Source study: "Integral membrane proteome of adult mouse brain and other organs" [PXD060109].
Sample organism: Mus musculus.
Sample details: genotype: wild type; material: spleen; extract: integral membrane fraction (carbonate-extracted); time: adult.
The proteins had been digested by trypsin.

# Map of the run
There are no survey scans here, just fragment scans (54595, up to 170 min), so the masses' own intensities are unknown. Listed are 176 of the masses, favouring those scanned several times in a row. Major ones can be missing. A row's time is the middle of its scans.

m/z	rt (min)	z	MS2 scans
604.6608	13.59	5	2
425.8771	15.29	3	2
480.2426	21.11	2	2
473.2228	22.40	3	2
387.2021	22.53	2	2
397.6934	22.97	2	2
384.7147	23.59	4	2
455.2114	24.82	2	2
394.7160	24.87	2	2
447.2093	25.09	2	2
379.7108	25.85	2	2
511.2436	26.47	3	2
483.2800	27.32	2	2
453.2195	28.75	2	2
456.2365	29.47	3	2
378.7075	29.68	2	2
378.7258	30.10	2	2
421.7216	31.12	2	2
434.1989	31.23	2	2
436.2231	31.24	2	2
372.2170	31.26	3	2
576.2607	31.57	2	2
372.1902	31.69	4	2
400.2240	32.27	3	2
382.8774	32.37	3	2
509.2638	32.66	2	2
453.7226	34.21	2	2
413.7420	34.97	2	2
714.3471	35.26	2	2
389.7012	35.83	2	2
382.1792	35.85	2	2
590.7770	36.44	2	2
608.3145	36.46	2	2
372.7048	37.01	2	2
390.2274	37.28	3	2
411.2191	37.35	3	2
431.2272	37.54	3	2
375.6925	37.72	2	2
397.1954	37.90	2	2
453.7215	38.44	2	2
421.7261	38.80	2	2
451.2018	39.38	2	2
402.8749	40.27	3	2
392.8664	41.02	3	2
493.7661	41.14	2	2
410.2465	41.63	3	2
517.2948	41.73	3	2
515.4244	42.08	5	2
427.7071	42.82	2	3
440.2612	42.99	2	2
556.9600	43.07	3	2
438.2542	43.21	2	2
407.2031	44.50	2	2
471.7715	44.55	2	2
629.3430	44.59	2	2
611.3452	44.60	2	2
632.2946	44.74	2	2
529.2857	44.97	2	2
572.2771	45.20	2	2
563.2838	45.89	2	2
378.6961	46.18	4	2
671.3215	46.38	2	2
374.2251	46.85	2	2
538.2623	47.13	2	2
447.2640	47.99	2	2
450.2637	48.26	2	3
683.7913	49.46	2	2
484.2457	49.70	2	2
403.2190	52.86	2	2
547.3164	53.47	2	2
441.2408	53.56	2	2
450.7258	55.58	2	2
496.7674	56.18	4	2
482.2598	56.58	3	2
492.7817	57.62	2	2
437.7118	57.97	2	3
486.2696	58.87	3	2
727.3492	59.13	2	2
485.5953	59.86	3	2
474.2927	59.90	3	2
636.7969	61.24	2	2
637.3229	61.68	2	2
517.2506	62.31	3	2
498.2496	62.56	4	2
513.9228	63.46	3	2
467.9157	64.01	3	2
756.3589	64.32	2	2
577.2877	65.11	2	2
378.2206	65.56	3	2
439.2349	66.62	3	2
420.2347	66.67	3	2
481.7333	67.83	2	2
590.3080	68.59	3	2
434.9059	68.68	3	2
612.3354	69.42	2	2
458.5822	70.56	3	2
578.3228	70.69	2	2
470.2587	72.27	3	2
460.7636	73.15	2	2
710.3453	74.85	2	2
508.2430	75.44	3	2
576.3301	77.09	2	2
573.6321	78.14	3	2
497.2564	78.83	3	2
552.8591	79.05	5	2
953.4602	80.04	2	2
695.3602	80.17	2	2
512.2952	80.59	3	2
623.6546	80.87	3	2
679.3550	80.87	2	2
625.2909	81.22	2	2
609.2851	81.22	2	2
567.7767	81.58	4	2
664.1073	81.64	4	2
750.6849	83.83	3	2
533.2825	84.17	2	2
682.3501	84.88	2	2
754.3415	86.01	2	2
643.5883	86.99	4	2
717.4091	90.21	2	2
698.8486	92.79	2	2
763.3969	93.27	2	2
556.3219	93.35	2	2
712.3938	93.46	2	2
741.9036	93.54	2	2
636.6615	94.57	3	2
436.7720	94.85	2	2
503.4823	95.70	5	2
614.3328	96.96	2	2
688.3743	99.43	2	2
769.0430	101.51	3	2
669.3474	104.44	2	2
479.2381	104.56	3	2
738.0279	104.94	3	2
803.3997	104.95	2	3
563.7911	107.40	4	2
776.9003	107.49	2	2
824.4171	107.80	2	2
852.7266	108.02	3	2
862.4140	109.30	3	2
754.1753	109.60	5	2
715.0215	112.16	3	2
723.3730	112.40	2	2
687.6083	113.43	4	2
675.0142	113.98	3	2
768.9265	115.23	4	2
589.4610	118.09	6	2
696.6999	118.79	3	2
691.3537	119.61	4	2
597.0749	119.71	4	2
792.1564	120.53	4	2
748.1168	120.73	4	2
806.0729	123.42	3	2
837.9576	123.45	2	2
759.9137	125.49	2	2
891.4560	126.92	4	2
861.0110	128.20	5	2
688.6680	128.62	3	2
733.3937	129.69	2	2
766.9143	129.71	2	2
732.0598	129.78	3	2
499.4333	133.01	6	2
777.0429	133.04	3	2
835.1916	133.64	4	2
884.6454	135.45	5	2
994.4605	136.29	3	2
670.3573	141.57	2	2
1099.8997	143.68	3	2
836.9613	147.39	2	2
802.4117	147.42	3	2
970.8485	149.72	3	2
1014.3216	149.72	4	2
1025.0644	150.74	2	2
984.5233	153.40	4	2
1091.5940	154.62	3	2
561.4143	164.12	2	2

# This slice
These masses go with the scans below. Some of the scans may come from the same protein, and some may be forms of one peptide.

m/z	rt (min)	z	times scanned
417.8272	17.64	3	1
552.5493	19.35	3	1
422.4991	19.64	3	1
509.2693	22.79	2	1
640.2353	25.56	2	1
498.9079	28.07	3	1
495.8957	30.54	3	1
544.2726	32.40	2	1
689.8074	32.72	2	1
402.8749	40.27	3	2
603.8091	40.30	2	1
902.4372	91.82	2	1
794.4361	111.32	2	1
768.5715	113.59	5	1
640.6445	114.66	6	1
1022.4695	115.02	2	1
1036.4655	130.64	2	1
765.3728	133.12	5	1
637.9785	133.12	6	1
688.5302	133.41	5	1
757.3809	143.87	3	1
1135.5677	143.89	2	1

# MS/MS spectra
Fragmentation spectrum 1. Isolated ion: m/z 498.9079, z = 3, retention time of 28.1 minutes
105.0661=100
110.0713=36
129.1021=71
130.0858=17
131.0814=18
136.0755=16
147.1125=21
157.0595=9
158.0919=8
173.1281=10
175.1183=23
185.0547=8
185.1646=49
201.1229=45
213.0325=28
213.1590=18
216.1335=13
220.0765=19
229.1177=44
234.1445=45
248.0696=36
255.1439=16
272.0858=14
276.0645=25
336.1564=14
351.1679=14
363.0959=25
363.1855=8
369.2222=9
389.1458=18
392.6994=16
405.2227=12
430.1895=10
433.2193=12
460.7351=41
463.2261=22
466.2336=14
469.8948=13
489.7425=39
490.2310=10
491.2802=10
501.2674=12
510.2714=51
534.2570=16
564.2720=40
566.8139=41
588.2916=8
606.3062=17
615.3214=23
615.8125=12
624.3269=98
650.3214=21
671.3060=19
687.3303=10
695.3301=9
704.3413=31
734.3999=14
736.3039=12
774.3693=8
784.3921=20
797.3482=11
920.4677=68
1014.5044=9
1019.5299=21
Leading candidate: SC[Carbamidomethyl]DLVGEKDKESK (confidence 99%)
Ion assignments: y1-H2O at 129.1021, y1-NH3 at 130.0858, y1 at 147.1125, internal LV-CO at 185.1646, internal DL-CO at 201.1229, internal LV at 213.1590, y2-H2O at 216.1335, a2 at 220.0765, internal DL at 229.1177, y2 at 234.1445, b2 at 248.0696, internal C[Carbamidomethyl]D at 276.0645, b3 at 363.0959, y3 at 363.1855, internal C[Carbamidomethyl]DL at 389.1458, internal GEKD at 430.1895, y8++ at 460.7351, y12+++ at 469.8948, y4 at 491.2802, y9-H2O++ at 501.2674, y9++ at 510.2714, y10++ at 566.8139, y5-H2O at 588.2916, y5 at 606.3062, y11-H2O++ at 615.3214, y11-NH3++ at 615.8125, y11++ at 624.3269, y12-H2O++ at 695.3301, y12++ at 704.3413, y6 at 734.3999, y8 at 920.4677, y9 at 1019.5299

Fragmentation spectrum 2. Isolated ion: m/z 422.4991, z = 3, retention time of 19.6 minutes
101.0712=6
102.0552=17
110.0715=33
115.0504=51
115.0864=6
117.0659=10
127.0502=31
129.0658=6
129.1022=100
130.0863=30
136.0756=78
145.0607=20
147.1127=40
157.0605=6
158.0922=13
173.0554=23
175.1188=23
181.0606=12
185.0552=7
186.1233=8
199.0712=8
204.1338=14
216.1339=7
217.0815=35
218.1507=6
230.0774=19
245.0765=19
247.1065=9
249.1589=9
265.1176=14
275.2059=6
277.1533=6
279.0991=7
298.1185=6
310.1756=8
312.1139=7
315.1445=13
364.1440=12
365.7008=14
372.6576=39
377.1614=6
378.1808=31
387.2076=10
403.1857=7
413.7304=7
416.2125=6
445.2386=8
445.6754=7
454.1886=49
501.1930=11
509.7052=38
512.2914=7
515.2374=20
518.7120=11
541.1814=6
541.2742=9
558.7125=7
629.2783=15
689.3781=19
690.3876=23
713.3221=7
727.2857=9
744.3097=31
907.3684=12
Leading candidate: GGDEYDNHC[Propionamide]GK (confidence 90%)
Ion assignments: Imm-E at 102.0552, Imm-H at 110.0715, b2 at 115.0504, y1-H2O at 129.1022, y1-NH3 at 130.0863, Imm-Y at 136.0756, internal GD-CO at 145.0607, y1 at 147.1127, internal GD at 173.0554, y2-H2O at 186.1233, y2 at 204.1338, internal DE-CO at 217.0815, b3 at 230.0774, internal DE at 245.0765, internal YD at 279.0991, internal HC[Propionamide] at 312.1139, y5++ at 315.1445, y6-NH3++ at 364.1440, y6++ at 372.6576, y3 at 378.1808, y7-NH3++ at 445.6754, y7++ at 454.1886, y8-H2O++ at 509.7052, y4 at 515.2374, y8++ at 518.7120, internal DNHC[Propionamide] at 541.1814, y5 at 629.2783, y6-NH3 at 727.2857, y6 at 744.3097, y7 at 907.3684

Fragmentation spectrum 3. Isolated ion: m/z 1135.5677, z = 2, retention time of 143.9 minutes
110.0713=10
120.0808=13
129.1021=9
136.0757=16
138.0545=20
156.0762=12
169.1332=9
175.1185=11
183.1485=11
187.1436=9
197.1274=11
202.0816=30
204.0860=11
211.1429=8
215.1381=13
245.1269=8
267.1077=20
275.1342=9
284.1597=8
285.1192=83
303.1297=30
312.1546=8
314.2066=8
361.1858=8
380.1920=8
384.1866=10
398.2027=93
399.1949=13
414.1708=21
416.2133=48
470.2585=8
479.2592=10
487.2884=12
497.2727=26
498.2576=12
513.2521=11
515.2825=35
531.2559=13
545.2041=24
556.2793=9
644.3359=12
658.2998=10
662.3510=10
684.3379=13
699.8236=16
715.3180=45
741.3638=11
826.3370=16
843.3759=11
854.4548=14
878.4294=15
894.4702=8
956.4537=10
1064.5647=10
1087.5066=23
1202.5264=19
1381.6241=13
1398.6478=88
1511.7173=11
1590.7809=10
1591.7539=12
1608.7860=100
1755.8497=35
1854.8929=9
Leading candidate: NSTIVFPLPVDMLQGIMGSNH (confidence 99%)
Ion assignments: Imm-H at 110.0713, Imm-F at 120.0808, y1 at 156.0762, internal PV-CO at 169.1332, internal PL-CO at 183.1485, internal TI-CO at 187.1436, internal PV at 197.1274, b2 at 202.0816, internal PL at 211.1429, internal TI at 215.1381, internal FP at 245.1269, a3 at 275.1342, b3-H2O at 285.1192, b3 at 303.1297, internal PVD at 312.1546, internal TIV at 314.2066, b4-H2O at 398.2027, y4 at 414.1708, b4 at 416.2133, a5 at 487.2884, b5-H2O at 497.2727, b5-NH3 at 498.2576, b5 at 515.2825, internal PVDML at 556.2793, b6-H2O at 644.3359, y6 at 658.2998, b6 at 662.3510, internal PVDMLQ at 684.3379, y13++ at 699.8236, y7 at 715.3180, y8 at 843.3759, y16++ at 878.4294, y9 at 956.4537, y10 at 1087.5066, y11 at 1202.5264, y13-NH3 at 1381.6241, y13 at 1398.6478, y14 at 1511.7173, y15-H2O at 1590.7809, y15-NH3 at 1591.7539, y15 at 1608.7860, y16 at 1755.8497

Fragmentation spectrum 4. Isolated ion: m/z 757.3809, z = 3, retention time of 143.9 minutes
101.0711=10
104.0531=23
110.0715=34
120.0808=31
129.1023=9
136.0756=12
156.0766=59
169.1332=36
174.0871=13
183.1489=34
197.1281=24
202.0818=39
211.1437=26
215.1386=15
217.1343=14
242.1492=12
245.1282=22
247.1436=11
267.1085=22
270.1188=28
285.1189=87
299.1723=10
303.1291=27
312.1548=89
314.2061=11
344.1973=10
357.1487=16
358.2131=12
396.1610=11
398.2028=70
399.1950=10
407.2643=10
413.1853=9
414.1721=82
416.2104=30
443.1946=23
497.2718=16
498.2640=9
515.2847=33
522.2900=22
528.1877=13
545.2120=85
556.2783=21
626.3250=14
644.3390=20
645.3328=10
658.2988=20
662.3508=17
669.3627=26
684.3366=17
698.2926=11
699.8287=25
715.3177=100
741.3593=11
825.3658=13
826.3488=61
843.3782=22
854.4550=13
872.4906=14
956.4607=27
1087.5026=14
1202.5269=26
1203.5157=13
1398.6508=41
The same neutral mass as scan 3, at another charge and at about the same time. Shared peaks include that scan's y6, y7, y8, y9, y10, y11, y13 and y13++.
Leading candidate: NSTIVFPLPVDMLQGIMGSNH (confidence 99%)
Ion assignments: Imm-Q at 101.0711, Imm-M at 104.0531, Imm-H at 110.0715, Imm-F at 120.0808, y1 at 156.0766, internal PV-CO at 169.1332, a2 at 174.0871, internal PL-CO at 183.1489, internal PV at 197.1281, b2 at 202.0818, internal PL at 211.1437, internal TI at 215.1386, internal FP-CO at 217.1343, internal LQ at 242.1492, internal FP at 245.1282, internal VF at 247.1436, y2 at 270.1188, b3-H2O at 285.1189, internal LQG at 299.1723, b3 at 303.1291, internal PVD at 312.1548, internal TIV at 314.2061, internal VFP at 344.1973, y3 at 357.1487, internal FPL at 358.2131, y4-H2O at 396.1610, b4-H2O at 398.2028, internal PLPV at 407.2643, y8-H2O++ at 413.1853, y4 at 414.1721, b4 at 416.2104, internal PVDM at 443.1946, b5-H2O at 497.2718, b5 at 515.2847, internal PLPVD at 522.2900, y5-NH3 at 528.1877, y5 at 545.2120, internal PVDML at 556.2783, b6-H2O at 644.3390, y6 at 658.2988, b6 at 662.3508, internal PVDMLQ at 684.3366, y7-NH3 at 698.2926, y13++ at 699.8287, y7 at 715.3177, y8-H2O at 825.3658, y8-NH3 at 826.3488, y8 at 843.3782, b8 at 872.4906, y9 at 956.4607, y10 at 1087.5026, y11 at 1202.5269, y13 at 1398.6508

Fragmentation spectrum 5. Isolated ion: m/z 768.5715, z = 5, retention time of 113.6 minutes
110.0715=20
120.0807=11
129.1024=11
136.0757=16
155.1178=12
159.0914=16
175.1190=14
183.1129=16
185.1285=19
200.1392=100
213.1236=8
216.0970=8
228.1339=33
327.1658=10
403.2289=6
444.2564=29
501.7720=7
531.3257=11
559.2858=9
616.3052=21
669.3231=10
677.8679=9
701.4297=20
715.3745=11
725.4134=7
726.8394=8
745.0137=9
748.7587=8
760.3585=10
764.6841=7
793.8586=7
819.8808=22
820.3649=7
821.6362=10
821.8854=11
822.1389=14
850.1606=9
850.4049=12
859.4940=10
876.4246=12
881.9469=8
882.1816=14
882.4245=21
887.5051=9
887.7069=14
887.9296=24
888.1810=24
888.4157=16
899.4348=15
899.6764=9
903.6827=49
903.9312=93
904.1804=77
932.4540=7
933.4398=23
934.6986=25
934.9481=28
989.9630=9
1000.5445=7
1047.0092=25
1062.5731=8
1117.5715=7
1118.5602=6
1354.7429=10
Leading candidate: NLSQILSDREEIAHHM[Oxidation]QSTLDDATDDWGIKVER (confidence 90%)
Ion assignments: Imm-H at 110.0715, Imm-W at 159.0914, y1 at 175.1190, a2 at 200.1392, b2 at 228.1339, y3 at 403.2289, y7++ at 444.2564, y8++ at 501.7720, y4 at 531.3257, y9++ at 559.2858, y6 at 701.4297, y19+++ at 745.0137, y13++ at 760.3585, y7 at 887.5051, y9 at 1117.5715

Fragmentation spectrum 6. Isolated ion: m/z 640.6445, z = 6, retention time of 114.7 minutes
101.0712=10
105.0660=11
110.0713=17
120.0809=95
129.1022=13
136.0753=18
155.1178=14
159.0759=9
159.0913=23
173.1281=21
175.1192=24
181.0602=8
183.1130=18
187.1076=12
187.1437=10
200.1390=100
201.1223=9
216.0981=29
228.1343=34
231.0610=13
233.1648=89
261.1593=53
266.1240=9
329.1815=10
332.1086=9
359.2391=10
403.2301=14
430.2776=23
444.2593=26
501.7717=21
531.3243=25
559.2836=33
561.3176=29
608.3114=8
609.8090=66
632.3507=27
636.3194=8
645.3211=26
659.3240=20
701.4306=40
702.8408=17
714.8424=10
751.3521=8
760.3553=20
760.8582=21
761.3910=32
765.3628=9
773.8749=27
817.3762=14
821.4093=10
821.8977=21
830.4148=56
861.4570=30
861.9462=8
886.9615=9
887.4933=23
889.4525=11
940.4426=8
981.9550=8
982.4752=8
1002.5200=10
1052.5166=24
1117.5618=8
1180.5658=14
Same neutral mass as scan 5, at another charge. Recurring here: scan 5's y3, y4, y6, y7++, y8++, y9, y9++ and y13++.
Leading candidate: NLSQILSDREEIAHHM[Oxidation]QSTLDDATDDWGIKVER (confidence 90%)
Ion assignments: Imm-Q at 101.0712, Imm-H at 110.0713, Imm-W at 159.0913, y1 at 175.1192, a2 at 200.1390, b2 at 228.1343, internal LSQ at 329.1815, internal TDD at 332.1086, y3 at 403.2301, y7++ at 444.2593, y8++ at 501.7717, y4 at 531.3243, y9++ at 559.2836, y10++ at 609.8090, y11-H2O++ at 636.3194, y11++ at 645.3211, y6 at 701.4306, y12++ at 702.8408, y13-H2O++ at 751.3521, y13++ at 760.3553, y13++ isotope at 760.8582, y9 at 1117.5618
Likely co-fragmented peptide: FLLTQHQYQEAMAALR (3+), giving b2 at 261.1593, y3 at 359.2391, y4 at 430.2776, y5 at 561.3176, y6 at 632.3507, y8 at 889.4525, y9 at 1052.5166

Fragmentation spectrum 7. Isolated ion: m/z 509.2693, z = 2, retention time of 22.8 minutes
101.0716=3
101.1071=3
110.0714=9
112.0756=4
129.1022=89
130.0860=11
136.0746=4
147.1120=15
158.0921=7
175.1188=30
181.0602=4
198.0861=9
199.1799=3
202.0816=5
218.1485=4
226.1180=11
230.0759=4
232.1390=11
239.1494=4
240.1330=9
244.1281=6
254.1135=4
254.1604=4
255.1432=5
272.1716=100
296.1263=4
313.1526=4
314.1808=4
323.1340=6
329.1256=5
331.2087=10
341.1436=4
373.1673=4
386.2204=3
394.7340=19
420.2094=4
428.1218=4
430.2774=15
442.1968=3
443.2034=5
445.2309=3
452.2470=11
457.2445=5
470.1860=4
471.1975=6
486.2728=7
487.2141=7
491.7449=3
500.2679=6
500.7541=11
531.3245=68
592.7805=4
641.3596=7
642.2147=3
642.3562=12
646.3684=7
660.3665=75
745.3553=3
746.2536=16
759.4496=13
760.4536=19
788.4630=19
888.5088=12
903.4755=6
Leading candidate: NDKETVVGR (confidence 99%)
Ion assignments: Imm-K at 101.1071, y1-NH3 at 158.0921, y1 at 175.1188, a2 at 202.0816, b2 at 230.0759, y2 at 232.1390, internal DK at 244.1281, y3-NH3 at 314.1808, y3 at 331.2087, b3-NH3 at 341.1436, y7-NH3++ at 386.2204, y7++ at 394.7340, y4 at 430.2774, y8++ at 452.2470, b4-NH3 at 470.1860, b4 at 487.2141, parent-H2O++ at 500.2679, parent-NH3++ at 500.7541, y5 at 531.3245, y6-H2O at 642.3562, y6 at 660.3665, y7 at 788.4630

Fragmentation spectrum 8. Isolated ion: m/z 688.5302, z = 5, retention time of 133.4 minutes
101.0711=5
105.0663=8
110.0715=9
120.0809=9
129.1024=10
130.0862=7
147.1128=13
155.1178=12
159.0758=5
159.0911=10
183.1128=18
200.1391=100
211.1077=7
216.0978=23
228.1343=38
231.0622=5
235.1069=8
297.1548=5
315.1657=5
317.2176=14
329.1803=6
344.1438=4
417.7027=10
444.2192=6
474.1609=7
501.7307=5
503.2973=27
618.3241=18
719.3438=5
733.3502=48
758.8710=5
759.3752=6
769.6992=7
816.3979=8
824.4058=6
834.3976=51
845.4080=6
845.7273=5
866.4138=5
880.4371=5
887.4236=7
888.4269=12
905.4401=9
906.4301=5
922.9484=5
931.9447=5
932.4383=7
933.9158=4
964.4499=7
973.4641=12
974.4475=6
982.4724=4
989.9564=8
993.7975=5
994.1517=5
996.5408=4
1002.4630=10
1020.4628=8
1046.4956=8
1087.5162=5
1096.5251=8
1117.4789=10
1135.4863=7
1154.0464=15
Leading candidate: NLSQILSDREEIAHHMQSTLDDATDDWGIK (confidence 90%)
Ion assignments: Imm-Q at 101.0711, Imm-H at 110.0715, y1-H2O at 129.1024, y1-NH3 at 130.0862, y1 at 147.1128, Imm-W at 159.0911, a2 at 200.1391, b2-NH3 at 211.1077, internal SQ at 216.0978, b2 at 228.1343, internal DD at 231.0622, b3-H2O at 297.1548, b3 at 315.1657, y3 at 317.2176, internal LSQ at 329.1803, internal LDD at 344.1438, y7++ at 417.7027, y8-H2O++ at 444.2192, internal DDWG at 474.1609, y9-H2O++ at 501.7307, y4 at 503.2973, y5 at 618.3241, y6 at 733.3502, y7 at 834.3976, b22+++ at 845.4080, y8-H2O at 887.4236, y8 at 905.4401, y9 at 1020.4628, b19-NH3++ at 1087.5162, y10-H2O at 1117.4789, y10 at 1135.4863

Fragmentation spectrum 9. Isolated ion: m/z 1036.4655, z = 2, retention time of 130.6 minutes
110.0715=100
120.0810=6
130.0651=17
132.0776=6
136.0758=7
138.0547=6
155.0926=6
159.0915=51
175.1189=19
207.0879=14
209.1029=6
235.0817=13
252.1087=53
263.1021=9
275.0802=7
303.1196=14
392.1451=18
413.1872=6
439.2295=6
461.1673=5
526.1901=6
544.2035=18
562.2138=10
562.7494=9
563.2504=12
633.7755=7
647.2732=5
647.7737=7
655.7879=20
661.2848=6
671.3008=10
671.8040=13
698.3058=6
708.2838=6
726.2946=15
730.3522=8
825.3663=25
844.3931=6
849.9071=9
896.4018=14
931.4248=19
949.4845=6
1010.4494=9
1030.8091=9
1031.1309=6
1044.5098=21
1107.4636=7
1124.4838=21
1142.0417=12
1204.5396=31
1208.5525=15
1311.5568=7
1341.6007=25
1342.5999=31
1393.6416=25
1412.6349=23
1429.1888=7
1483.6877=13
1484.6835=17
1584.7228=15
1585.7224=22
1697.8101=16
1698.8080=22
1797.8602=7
Leading candidate: [Formyl]-SFESTVGQGSDTYSYIFR (confidence 30%); S[Formyl]FESTVGQGSDTYSYIFR (confidence 10%)
Positional isomers that this scan does not fully resolve.
Ion assignments for the leading candidate: Imm-F at 120.0810, Imm-Y at 136.0758, y1 at 175.1189, b2 at 263.1021, b3 at 392.1451, b4-H2O at 461.1673, b5-H2O at 562.2138, b6-H2O at 661.2848, y16-H2O++ at 896.4018, y7 at 949.4845, y10 at 1208.5525, y12 at 1393.6416

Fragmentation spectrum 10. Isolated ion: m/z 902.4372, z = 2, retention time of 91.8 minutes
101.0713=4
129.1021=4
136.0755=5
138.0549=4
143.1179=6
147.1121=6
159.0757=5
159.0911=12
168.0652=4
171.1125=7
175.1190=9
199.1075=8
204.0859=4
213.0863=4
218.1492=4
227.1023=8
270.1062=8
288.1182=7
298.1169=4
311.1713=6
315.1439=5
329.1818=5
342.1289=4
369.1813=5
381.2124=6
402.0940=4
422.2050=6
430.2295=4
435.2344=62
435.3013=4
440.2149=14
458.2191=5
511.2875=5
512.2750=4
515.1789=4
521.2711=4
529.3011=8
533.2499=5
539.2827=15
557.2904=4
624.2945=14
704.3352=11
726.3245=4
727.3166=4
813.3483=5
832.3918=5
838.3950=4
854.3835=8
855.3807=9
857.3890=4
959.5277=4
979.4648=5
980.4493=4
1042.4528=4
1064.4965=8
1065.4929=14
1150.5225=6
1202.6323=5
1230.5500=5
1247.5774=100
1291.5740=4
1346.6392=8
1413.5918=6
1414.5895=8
Leading candidate: GLGTEVPGNFQGPDPYR (confidence 99%)
Ion assignments: Imm-Q at 101.0713, Imm-Y at 136.0755, a2 at 143.1179, internal GT at 159.0757, b2 at 171.1125, y1 at 175.1190, internal PD at 213.0863, internal GPD at 270.1062, internal GTE at 288.1182, b4-H2O at 311.1713, b4 at 329.1818, a5 at 430.2295, y3 at 435.2344, b5-H2O at 440.2149, b5 at 458.2191, a6 at 529.3011, b6-H2O at 539.2827, b6 at 557.2904, y11++ at 624.2945, y6 at 704.3352, y7 at 832.3918, y8 at 979.4648, y10 at 1150.5225, y11-NH3 at 1230.5500, y11 at 1247.5774, y12 at 1346.6392

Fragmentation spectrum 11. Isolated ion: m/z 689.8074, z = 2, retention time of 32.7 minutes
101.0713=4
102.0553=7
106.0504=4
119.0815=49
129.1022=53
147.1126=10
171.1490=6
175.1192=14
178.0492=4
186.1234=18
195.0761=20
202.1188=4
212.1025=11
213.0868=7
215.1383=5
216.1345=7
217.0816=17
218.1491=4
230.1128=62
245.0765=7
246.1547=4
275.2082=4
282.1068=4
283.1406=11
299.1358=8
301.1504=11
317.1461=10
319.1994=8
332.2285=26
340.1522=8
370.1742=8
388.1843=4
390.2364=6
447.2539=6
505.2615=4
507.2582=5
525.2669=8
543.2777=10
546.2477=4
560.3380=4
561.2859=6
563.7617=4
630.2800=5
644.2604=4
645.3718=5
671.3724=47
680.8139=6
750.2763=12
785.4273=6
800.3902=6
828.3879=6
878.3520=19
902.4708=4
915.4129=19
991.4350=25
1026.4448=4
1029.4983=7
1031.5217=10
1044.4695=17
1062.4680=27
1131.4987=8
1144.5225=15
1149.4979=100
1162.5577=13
Leading candidate: TQSALQRDEDES (confidence 99%)
Ion assignments: Imm-Q at 101.0713, Imm-E at 102.0553, y1 at 106.0504, a2 at 202.1188, b2-H2O at 212.1025, b2-NH3 at 213.0868, y2-H2O at 217.0816, b2 at 230.1128, internal DE at 245.0765, b3-H2O at 299.1358, b3 at 317.1461, b4-H2O at 370.1742, b4 at 388.1843, b10-H2O++ at 563.7617, y11-H2O++ at 630.2800, parent-H2O++ at 680.8139, b7 at 785.4273, y7 at 878.3520, y8 at 991.4350, b9 at 1029.4983, y9-H2O at 1044.4695, y9 at 1062.4680, y10-H2O at 1131.4987, b10 at 1144.5225, y10 at 1149.4979

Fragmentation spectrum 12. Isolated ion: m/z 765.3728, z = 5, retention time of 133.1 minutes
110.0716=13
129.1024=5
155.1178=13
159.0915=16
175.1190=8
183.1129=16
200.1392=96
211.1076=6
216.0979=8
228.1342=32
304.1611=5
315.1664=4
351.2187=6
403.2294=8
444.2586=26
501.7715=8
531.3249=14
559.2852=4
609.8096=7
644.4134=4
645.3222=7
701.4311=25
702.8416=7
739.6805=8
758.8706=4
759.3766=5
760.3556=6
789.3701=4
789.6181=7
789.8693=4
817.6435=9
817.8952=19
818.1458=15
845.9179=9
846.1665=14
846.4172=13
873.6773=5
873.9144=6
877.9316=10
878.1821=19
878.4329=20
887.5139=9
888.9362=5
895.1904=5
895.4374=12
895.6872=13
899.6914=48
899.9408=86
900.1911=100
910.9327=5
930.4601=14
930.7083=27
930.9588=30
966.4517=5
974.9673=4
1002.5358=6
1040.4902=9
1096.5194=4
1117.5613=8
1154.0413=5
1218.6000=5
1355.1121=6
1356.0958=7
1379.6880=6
Relative to scan 5, this peptide measures about 15.99 Da lighter. The peaks in common include scan 5's y4, y6, y7, y7++, y8++, y9, y9++ and y13++. Moved by the same mass, divided by the ion's charge: that scan's y19+++ to 739.6805.
Leading candidate: NLSQILSDREEIAHHMQSTLDDATDDWGIKVER (confidence 99%)
Ion assignments: Imm-H at 110.0716, Imm-W at 159.0915, y1 at 175.1190, a2 at 200.1392, b2-NH3 at 211.1076, b2 at 228.1342, y2 at 304.1611, b3 at 315.1664, y6++ at 351.2187, y3 at 403.2294, y7++ at 444.2586, y8++ at 501.7715, y4 at 531.3249, y9++ at 559.2852, y10++ at 609.8096, y5 at 644.4134, y11++ at 645.3222, y6 at 701.4311, y12++ at 702.8416, y19+++ at 739.6805, y13++ at 760.3556, y7 at 887.5139, y16++ at 910.9327, y17-NH3++ at 966.4517, y17++ at 974.9673, y8 at 1002.5358, y18++ at 1040.4902, y9 at 1117.5613

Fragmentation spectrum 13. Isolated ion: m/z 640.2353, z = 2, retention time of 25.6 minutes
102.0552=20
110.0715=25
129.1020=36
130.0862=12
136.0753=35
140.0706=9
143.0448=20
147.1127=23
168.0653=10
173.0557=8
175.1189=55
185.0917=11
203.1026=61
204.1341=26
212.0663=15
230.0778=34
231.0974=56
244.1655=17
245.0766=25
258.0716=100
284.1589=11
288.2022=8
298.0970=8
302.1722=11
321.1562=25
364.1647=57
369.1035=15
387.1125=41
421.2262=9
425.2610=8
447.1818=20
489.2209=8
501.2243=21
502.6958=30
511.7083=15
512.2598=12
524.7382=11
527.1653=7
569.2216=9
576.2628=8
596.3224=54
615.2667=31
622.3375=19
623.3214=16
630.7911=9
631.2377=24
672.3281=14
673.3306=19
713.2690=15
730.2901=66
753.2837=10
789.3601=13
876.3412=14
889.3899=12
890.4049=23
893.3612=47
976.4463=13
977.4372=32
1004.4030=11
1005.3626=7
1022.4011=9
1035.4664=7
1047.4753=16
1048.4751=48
Leading candidate: [Formyl]-GGDEYDNHC[Carbamidomethyl]GK (confidence 85%)
Ion assignments: Imm-E at 102.0552, Imm-H at 110.0715, y1-H2O at 129.1020, y1-NH3 at 130.0862, Imm-Y at 136.0753, b2 at 143.0448, y1 at 147.1127, internal GD at 173.0557, y2 at 204.1341, a3 at 230.0778, internal DE at 245.0766, b3 at 258.0716, internal HC[Carbamidomethyl] at 298.0970, y3 at 364.1647, b4-H2O at 369.1035, b4 at 387.1125, y7++ at 447.1818, y4 at 501.2243, y8-H2O++ at 502.6958, y8++ at 511.7083, internal DNHC[Carbamidomethyl] at 527.1653, y9++ at 569.2216, y5 at 615.2667, parent-H2O++ at 631.2377, y6-NH3 at 713.2690, y6 at 730.2901, y7 at 893.3612, y8-NH3 at 1005.3626, y8 at 1022.4011

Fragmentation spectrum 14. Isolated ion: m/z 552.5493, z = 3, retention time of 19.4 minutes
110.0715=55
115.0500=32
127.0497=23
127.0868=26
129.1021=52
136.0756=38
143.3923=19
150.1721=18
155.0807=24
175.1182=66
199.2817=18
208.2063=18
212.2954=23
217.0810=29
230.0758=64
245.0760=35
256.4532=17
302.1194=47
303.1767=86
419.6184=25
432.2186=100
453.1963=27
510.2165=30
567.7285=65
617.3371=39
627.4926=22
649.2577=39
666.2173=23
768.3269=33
Compared with scan 2, this peptide measures about 390.15 Da heavier. The peaks in common include that scan's b2 and b3. Moved by the same mass, divided by the ion's charge: that scan's y3 to 768.3269 (y6 here), y5++ to 510.2165 (y8++ here), y6++ to 567.7285 (y9++ here), y7++ to 649.2577 (y10++ here).
Leading candidate: GGDEYDNHC[Trioxidation]GKEQR (confidence 90%)
Ion assignments: Imm-H at 110.0715, b2 at 115.0500, Imm-Y at 136.0756, y1 at 175.1182, internal DE-CO at 217.0810, b3 at 230.0758, internal DE at 245.0760, y2 at 303.1767, y3 at 432.2186, y7++ at 453.1963, y8++ at 510.2165, y9++ at 567.7285, y5 at 617.3371, y10++ at 649.2577, y6 at 768.3269

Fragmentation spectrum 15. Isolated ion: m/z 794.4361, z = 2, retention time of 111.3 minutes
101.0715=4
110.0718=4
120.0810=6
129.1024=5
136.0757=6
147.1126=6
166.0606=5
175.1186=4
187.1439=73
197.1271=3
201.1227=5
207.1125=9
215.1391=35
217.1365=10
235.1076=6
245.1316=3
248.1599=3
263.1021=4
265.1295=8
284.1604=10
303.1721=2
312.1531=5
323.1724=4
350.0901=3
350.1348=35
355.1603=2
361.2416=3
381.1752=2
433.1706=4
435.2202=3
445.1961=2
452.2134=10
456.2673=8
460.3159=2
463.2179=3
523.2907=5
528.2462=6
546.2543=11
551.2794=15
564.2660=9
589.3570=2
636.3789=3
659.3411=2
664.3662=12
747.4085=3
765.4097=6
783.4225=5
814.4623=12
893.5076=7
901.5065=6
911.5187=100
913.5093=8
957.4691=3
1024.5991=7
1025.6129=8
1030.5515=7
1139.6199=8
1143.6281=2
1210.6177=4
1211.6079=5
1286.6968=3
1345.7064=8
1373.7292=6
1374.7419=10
Leading candidate: TISFDIPPQEVLTK (confidence 99%)
Ion assignments: Imm-Q at 101.0715, Imm-F at 120.0810, y1-H2O at 129.1024, y1 at 147.1126, a2 at 187.1439, b2-H2O at 197.1271, internal IS at 201.1227, internal SF-CO at 207.1125, b2 at 215.1391, internal SF at 235.1076, y2 at 248.1599, internal FD at 263.1021, b3-H2O at 284.1604, internal PPQ at 323.1724, internal SFD at 350.1348, internal PQE at 355.1603, y3 at 361.2416, internal PPQE at 452.2134, y8++ at 456.2673, y4 at 460.3159, internal ISFD at 463.2179, b5-H2O at 546.2543, internal PPQEV at 551.2794, b5 at 564.2660, y5 at 589.3570, b6-H2O at 659.3411, internal PPQEVL at 664.3662, y7 at 814.4623, y8-H2O at 893.5076, y8 at 911.5187, y9 at 1024.5991, y10 at 1139.6199, y11 at 1286.6968, y12 at 1373.7292

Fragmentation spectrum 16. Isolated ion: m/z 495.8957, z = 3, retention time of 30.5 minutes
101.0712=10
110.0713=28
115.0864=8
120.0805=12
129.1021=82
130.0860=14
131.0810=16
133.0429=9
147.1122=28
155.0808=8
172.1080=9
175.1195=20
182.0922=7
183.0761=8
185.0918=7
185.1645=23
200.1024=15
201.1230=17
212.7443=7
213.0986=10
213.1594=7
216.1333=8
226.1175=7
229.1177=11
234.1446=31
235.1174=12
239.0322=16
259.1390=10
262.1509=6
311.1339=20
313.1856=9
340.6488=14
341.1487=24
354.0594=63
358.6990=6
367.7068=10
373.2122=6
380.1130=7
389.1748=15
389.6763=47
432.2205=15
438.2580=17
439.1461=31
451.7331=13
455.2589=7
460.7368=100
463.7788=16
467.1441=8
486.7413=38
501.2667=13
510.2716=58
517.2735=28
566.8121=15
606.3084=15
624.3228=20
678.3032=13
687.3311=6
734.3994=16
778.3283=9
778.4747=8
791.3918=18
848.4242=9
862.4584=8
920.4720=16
Relative to scan 1, the neutral mass is about 9.04 Da lighter. The peaks in common include that scan's y2, y5, y6, y8, y8++, y9++, y10++ and y11++. Shifted by that mass: that scan's b2 to 239.0322, b3 to 354.0594.
Leading candidate: SC[Trioxidation]DLVGEKDKESK (confidence 90%)
Ion assignments: y1-H2O at 129.1021, y1-NH3 at 130.0860, y1 at 147.1122, y2-H2O at 216.1333, y2 at 234.1446, b2 at 239.0322, b3 at 354.0594, y6-H2O++ at 358.6990, y6++ at 367.7068, internal C[Trioxidation]DL at 380.1130, y7++ at 432.2205, a4 at 439.1461, y8-H2O++ at 451.7331, y8++ at 460.7368, b4 at 467.1441, y9-H2O++ at 501.2667, y9++ at 510.2716, y10++ at 566.8121, y5 at 606.3084, y11++ at 624.3228, y6 at 734.3994, y8 at 920.4720

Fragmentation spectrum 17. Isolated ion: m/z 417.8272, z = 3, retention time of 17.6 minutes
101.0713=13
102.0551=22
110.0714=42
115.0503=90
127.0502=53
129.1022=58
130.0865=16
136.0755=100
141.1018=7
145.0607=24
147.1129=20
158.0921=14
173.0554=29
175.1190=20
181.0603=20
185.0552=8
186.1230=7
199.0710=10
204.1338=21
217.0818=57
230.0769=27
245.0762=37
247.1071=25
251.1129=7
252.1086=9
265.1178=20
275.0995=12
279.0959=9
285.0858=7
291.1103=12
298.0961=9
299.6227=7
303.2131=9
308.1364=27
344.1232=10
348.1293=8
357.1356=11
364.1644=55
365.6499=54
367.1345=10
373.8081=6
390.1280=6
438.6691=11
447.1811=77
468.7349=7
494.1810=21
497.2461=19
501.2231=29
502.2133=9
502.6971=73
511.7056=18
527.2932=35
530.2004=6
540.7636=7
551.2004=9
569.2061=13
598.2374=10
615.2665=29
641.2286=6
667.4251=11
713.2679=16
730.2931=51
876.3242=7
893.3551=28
Relative to scan 2, this peptide measures about 14.02 Da lighter. The peaks in common include scan 2's b2, b3, y1 and y2. Moved by the same mass, divided by the ion's charge: that scan's y3 to 364.1644, y4 to 501.2231, y5 to 615.2665, y5++ to 308.1364, y6 to 730.2931.
Leading candidate: GGDEYDNHC[Carbamidomethyl]GK (confidence 99%)
Ion assignments: Imm-E at 102.0551, Imm-H at 110.0714, b2 at 115.0503, y1-H2O at 129.1022, y1-NH3 at 130.0865, Imm-Y at 136.0755, internal GD-CO at 145.0607, y1 at 147.1129, internal GD at 173.0554, y2-H2O at 186.1230, y2 at 204.1338, internal DE-CO at 217.0818, b3 at 230.0769, internal DE at 245.0762, y4++ at 251.1129, internal NH at 252.1086, internal YD at 279.0959, internal HC[Carbamidomethyl] at 298.0961, y5-NH3++ at 299.6227, y5++ at 308.1364, y6-NH3++ at 357.1356, y3 at 364.1644, y6++ at 365.6499, internal DNH at 367.1345, y7-NH3++ at 438.6691, y7++ at 447.1811, y4 at 501.2231, y8-H2O++ at 502.6971, y8++ at 511.7056, internal YDNH at 530.2004, y5-NH3 at 598.2374, y5 at 615.2665, y6-NH3 at 713.2679, y6 at 730.2931, y7-NH3 at 876.3242, y7 at 893.3551

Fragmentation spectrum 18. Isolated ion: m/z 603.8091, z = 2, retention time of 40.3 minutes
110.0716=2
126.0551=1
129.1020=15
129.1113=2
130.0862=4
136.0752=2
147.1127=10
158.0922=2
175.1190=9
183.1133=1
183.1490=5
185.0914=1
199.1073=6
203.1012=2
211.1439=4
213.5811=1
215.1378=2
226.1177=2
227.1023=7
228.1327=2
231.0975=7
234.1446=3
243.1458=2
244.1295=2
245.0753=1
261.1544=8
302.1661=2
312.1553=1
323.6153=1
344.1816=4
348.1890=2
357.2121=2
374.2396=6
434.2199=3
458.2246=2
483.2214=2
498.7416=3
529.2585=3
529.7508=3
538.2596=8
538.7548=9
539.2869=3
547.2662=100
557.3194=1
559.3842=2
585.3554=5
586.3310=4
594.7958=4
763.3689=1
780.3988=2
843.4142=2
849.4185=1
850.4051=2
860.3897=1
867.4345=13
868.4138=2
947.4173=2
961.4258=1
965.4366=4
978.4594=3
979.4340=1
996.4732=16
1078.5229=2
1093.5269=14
Leading candidate: IPESFRENSK (confidence 99%)
Ion assignments: y1-H2O at 129.1020, y1-NH3 at 130.0862, y1 at 147.1127, a2 at 183.1490, internal PE-CO at 199.1073, b2 at 211.1439, internal PE at 227.1023, y2 at 234.1446, y3 at 348.1890, y7++ at 434.2199, y8++ at 498.7416, y9-H2O++ at 538.2596, y9-NH3++ at 538.7548, y9++ at 547.2662, y6-NH3 at 763.3689, y6 at 780.3988, y7-H2O at 849.4185, y7-NH3 at 850.4051, y7 at 867.4345, y8-H2O at 978.4594, y8 at 996.4732, y9 at 1093.5269

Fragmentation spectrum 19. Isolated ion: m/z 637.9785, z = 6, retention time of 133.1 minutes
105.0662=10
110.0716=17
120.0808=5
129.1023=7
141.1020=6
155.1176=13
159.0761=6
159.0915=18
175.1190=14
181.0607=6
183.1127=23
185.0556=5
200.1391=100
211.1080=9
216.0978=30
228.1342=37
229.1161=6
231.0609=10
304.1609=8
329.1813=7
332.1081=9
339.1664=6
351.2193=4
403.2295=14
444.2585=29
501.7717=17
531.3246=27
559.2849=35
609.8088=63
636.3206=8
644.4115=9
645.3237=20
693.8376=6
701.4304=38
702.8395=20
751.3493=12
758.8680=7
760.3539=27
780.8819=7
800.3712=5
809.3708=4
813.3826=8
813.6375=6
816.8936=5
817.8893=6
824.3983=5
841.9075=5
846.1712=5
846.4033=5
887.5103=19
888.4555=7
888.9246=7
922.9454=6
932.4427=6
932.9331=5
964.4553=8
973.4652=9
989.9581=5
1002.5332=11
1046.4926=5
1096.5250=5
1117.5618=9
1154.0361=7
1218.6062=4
Same neutral mass as scan 12, at another charge and at about the same time. The peaks in common include scan 12's y8, y8++, y9, y9++, y10++, y11++, y12++ and y13++.
Leading candidate: NLSQILSDREEIAHHMQSTLDDATDDWGIKVER (confidence 90%)
Ion assignments: Imm-H at 110.0716, Imm-W at 159.0915, y1 at 175.1190, a2 at 200.1391, b2-NH3 at 211.1080, internal SQ at 216.0978, b2 at 228.1342, internal LD at 229.1161, internal DD at 231.0609, y2 at 304.1609, internal LSQ at 329.1813, internal TDD at 332.1081, y6++ at 351.2193, y3 at 403.2295, y7++ at 444.2585, y8++ at 501.7717, y4 at 531.3246, y9++ at 559.2849, y10++ at 609.8088, y11-H2O++ at 636.3206, y5 at 644.4115, y11++ at 645.3237, y12-H2O++ at 693.8376, y6 at 701.4304, y12++ at 702.8395, y13-H2O++ at 751.3493, y13++ at 760.3539, y14++ at 816.8936, y7 at 887.5103, y8 at 1002.5332, y9 at 1117.5618, y10 at 1218.6062

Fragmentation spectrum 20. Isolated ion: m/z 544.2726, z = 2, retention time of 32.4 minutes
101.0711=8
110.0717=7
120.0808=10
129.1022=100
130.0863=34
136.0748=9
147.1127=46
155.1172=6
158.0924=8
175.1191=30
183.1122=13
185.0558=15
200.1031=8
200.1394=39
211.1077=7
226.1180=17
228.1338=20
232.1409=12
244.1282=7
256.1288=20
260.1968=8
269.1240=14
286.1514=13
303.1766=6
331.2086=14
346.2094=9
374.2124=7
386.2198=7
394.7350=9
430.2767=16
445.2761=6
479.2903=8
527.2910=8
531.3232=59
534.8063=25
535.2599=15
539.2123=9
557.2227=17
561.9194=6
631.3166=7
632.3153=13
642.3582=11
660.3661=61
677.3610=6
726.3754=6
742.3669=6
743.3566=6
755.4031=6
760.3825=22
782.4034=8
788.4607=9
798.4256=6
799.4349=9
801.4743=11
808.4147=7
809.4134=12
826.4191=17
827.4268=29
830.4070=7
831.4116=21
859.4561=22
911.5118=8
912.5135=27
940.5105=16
Compared with scan 7, the neutral mass is about 70.01 Da heavier. The peaks in common include scan 7's y1, y2, y3, y4, y5, y6, y7 and y7++. Moved by the same mass: scan 7's b4 to 557.2227 (b5 here).
Leading candidate: SN[Ammonia-loss]DKETVVGR (confidence 75%)
Ion assignments: y1-NH3 at 158.0924, y1 at 175.1191, b2 at 185.0558, y2 at 232.1409, y3 at 331.2086, y7-NH3++ at 386.2198, y7++ at 394.7350, y4 at 430.2767, y5 at 531.3232, b5-H2O at 539.2123, b5 at 557.2227, y6-H2O at 642.3582, y6 at 660.3661, y7 at 788.4607

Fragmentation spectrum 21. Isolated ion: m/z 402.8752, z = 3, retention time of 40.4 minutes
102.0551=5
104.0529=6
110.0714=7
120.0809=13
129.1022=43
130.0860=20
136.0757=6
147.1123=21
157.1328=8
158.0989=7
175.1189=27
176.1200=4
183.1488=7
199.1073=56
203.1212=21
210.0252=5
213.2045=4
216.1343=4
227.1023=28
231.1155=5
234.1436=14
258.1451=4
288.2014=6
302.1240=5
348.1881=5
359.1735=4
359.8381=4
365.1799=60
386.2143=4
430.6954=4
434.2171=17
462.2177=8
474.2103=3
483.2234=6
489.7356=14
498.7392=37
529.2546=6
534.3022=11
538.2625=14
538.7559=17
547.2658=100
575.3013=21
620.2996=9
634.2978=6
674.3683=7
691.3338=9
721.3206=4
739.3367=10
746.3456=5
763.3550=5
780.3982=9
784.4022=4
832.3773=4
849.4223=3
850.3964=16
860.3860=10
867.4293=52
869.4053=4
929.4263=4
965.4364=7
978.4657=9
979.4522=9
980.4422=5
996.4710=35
The same neutral mass as scan 18, at another charge and at about the same time. Recurring here: scan 18's y2, y3, y6, y7, y7++, y8, y8++ and y9++.
Leading candidate: IPESFRENSK (confidence 99%)
Ion assignments: Imm-E at 102.0551, Imm-F at 120.0809, y1-H2O at 129.1022, y1-NH3 at 130.0860, y1 at 147.1123, a2 at 183.1488, internal PE-CO at 199.1073, y2-H2O at 216.1343, internal PE at 227.1023, y2 at 234.1436, y3 at 348.1881, y9+++ at 365.1799, y7++ at 434.2171, y8-H2O++ at 489.7356, y8++ at 498.7392, y9-H2O++ at 538.2625, y9-NH3++ at 538.7559, y9++ at 547.2658, internal PESFRE at 746.3456, y6 at 780.3982, y7-H2O at 849.4223, y7-NH3 at 850.3964, y7 at 867.4293, y8-H2O at 978.4657, y8-NH3 at 979.4522, y8 at 996.4710

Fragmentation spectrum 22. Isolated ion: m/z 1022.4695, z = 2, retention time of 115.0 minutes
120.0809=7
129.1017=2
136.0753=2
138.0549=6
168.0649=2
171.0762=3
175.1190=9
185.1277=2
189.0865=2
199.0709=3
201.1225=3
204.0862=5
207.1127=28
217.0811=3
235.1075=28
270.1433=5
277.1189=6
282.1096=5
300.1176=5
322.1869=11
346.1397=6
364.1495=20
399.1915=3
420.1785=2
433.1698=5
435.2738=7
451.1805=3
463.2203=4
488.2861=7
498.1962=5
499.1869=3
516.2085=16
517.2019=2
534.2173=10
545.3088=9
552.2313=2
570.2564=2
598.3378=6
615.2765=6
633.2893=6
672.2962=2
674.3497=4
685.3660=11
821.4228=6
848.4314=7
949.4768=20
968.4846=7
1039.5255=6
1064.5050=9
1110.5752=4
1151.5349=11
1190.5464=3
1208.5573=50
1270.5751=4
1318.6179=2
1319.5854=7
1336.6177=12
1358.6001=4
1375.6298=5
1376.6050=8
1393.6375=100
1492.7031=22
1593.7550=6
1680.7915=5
Leading candidate: SFESTVGQGSDTYSYIFR (confidence 99%)
Ion assignments: Imm-F at 120.0809, Imm-Y at 136.0753, internal ST-H2O at 171.0762, y1 at 175.1190, internal ST at 189.0865, internal ES-H2O at 199.0709, internal TV at 201.1225, a2 at 207.1127, internal ES at 217.0811, b2 at 235.1075, internal FE at 277.1189, y2 at 322.1869, b3-H2O at 346.1397, b3 at 364.1495, b4-H2O at 433.1698, y3 at 435.2738, b4 at 451.1805, b5-H2O at 534.2173, b5 at 552.2313, y4 at 598.3378, b6-H2O at 633.2893, y5 at 685.3660, y6 at 848.4314, y7 at 949.4768, y8 at 1064.5050, y9 at 1151.5349, y10-H2O at 1190.5464, y10 at 1208.5573, y11-NH3 at 1319.5854, y11 at 1336.6177, y12-H2O at 1375.6298, y12-NH3 at 1376.6050, y12 at 1393.6375, y13 at 1492.7031, y14 at 1593.7550, y15 at 1680.7915

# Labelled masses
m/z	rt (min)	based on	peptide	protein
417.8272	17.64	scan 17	GGDEYDNHC[Carbamidomethyl]GK	M6pr
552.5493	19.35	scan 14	GGDEYDNHC[Trioxidation]GKEQR	M6pr
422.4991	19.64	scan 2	GGDEYDNHC[Propionamide]GK	M6pr
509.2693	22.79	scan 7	NDKETVVGR	M6pr
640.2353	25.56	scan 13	[Formyl]-GGDEYDNHC[Carbamidomethyl]GK	M6pr
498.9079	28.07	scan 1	SC[Carbamidomethyl]DLVGEKDKESK	M6pr
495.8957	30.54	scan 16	SC[Trioxidation]DLVGEKDKESK	M6pr
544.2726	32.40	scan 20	SN[Ammonia-loss]DKETVVGR (uncertain)	M6pr, if the peptide is right
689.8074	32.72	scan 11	TQSALQRDEDES	Klra2
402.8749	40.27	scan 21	IPESFRENSK	Stom
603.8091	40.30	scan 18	IPESFRENSK	Stom
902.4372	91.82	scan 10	GLGTEVPGNFQGPDPYR	Tmem205
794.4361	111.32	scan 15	TISFDIPPQEVLTK	Stom
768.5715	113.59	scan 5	NLSQILSDREEIAHHM[Oxidation]QSTLDDATDDWGIKVER	Stom
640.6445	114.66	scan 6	NLSQILSDREEIAHHM[Oxidation]QSTLDDATDDWGIKVER	Stom
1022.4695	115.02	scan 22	SFESTVGQGSDTYSYIFR	M6pr
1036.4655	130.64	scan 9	[Formyl]-SFESTVGQGSDTYSYIFR (only a guess)	M6pr, if the peptide is right
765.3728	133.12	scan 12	NLSQILSDREEIAHHMQSTLDDATDDWGIKVER	Stom
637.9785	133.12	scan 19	NLSQILSDREEIAHHMQSTLDDATDDWGIKVER	Stom
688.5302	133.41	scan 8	NLSQILSDREEIAHHMQSTLDDATDDWGIK	Stom
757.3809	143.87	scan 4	NSTIVFPLPVDMLQGIMGSNH	Stom
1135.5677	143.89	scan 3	NSTIVFPLPVDMLQGIMGSNH	Stom

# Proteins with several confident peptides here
- Scans 1, 2, 7, 13, 14, 16, 17 and 22: 5 peptides of Cation-dependent mannose-6-phosphate receptor (M6pr, P24668). These scans cover residues 32-44, 60-77, 98-106 and 125-138 of its 278 residues. Scans 9 and 20 may belong here too.
- Scans 3, 4, 5, 6, 8, 12, 15, 18, 19 and 21: 5 peptides of Stomatin (Stom, P54116). These scans cover residues 15-24, 98-111, 159-191 and 264-284 of its 284 residues.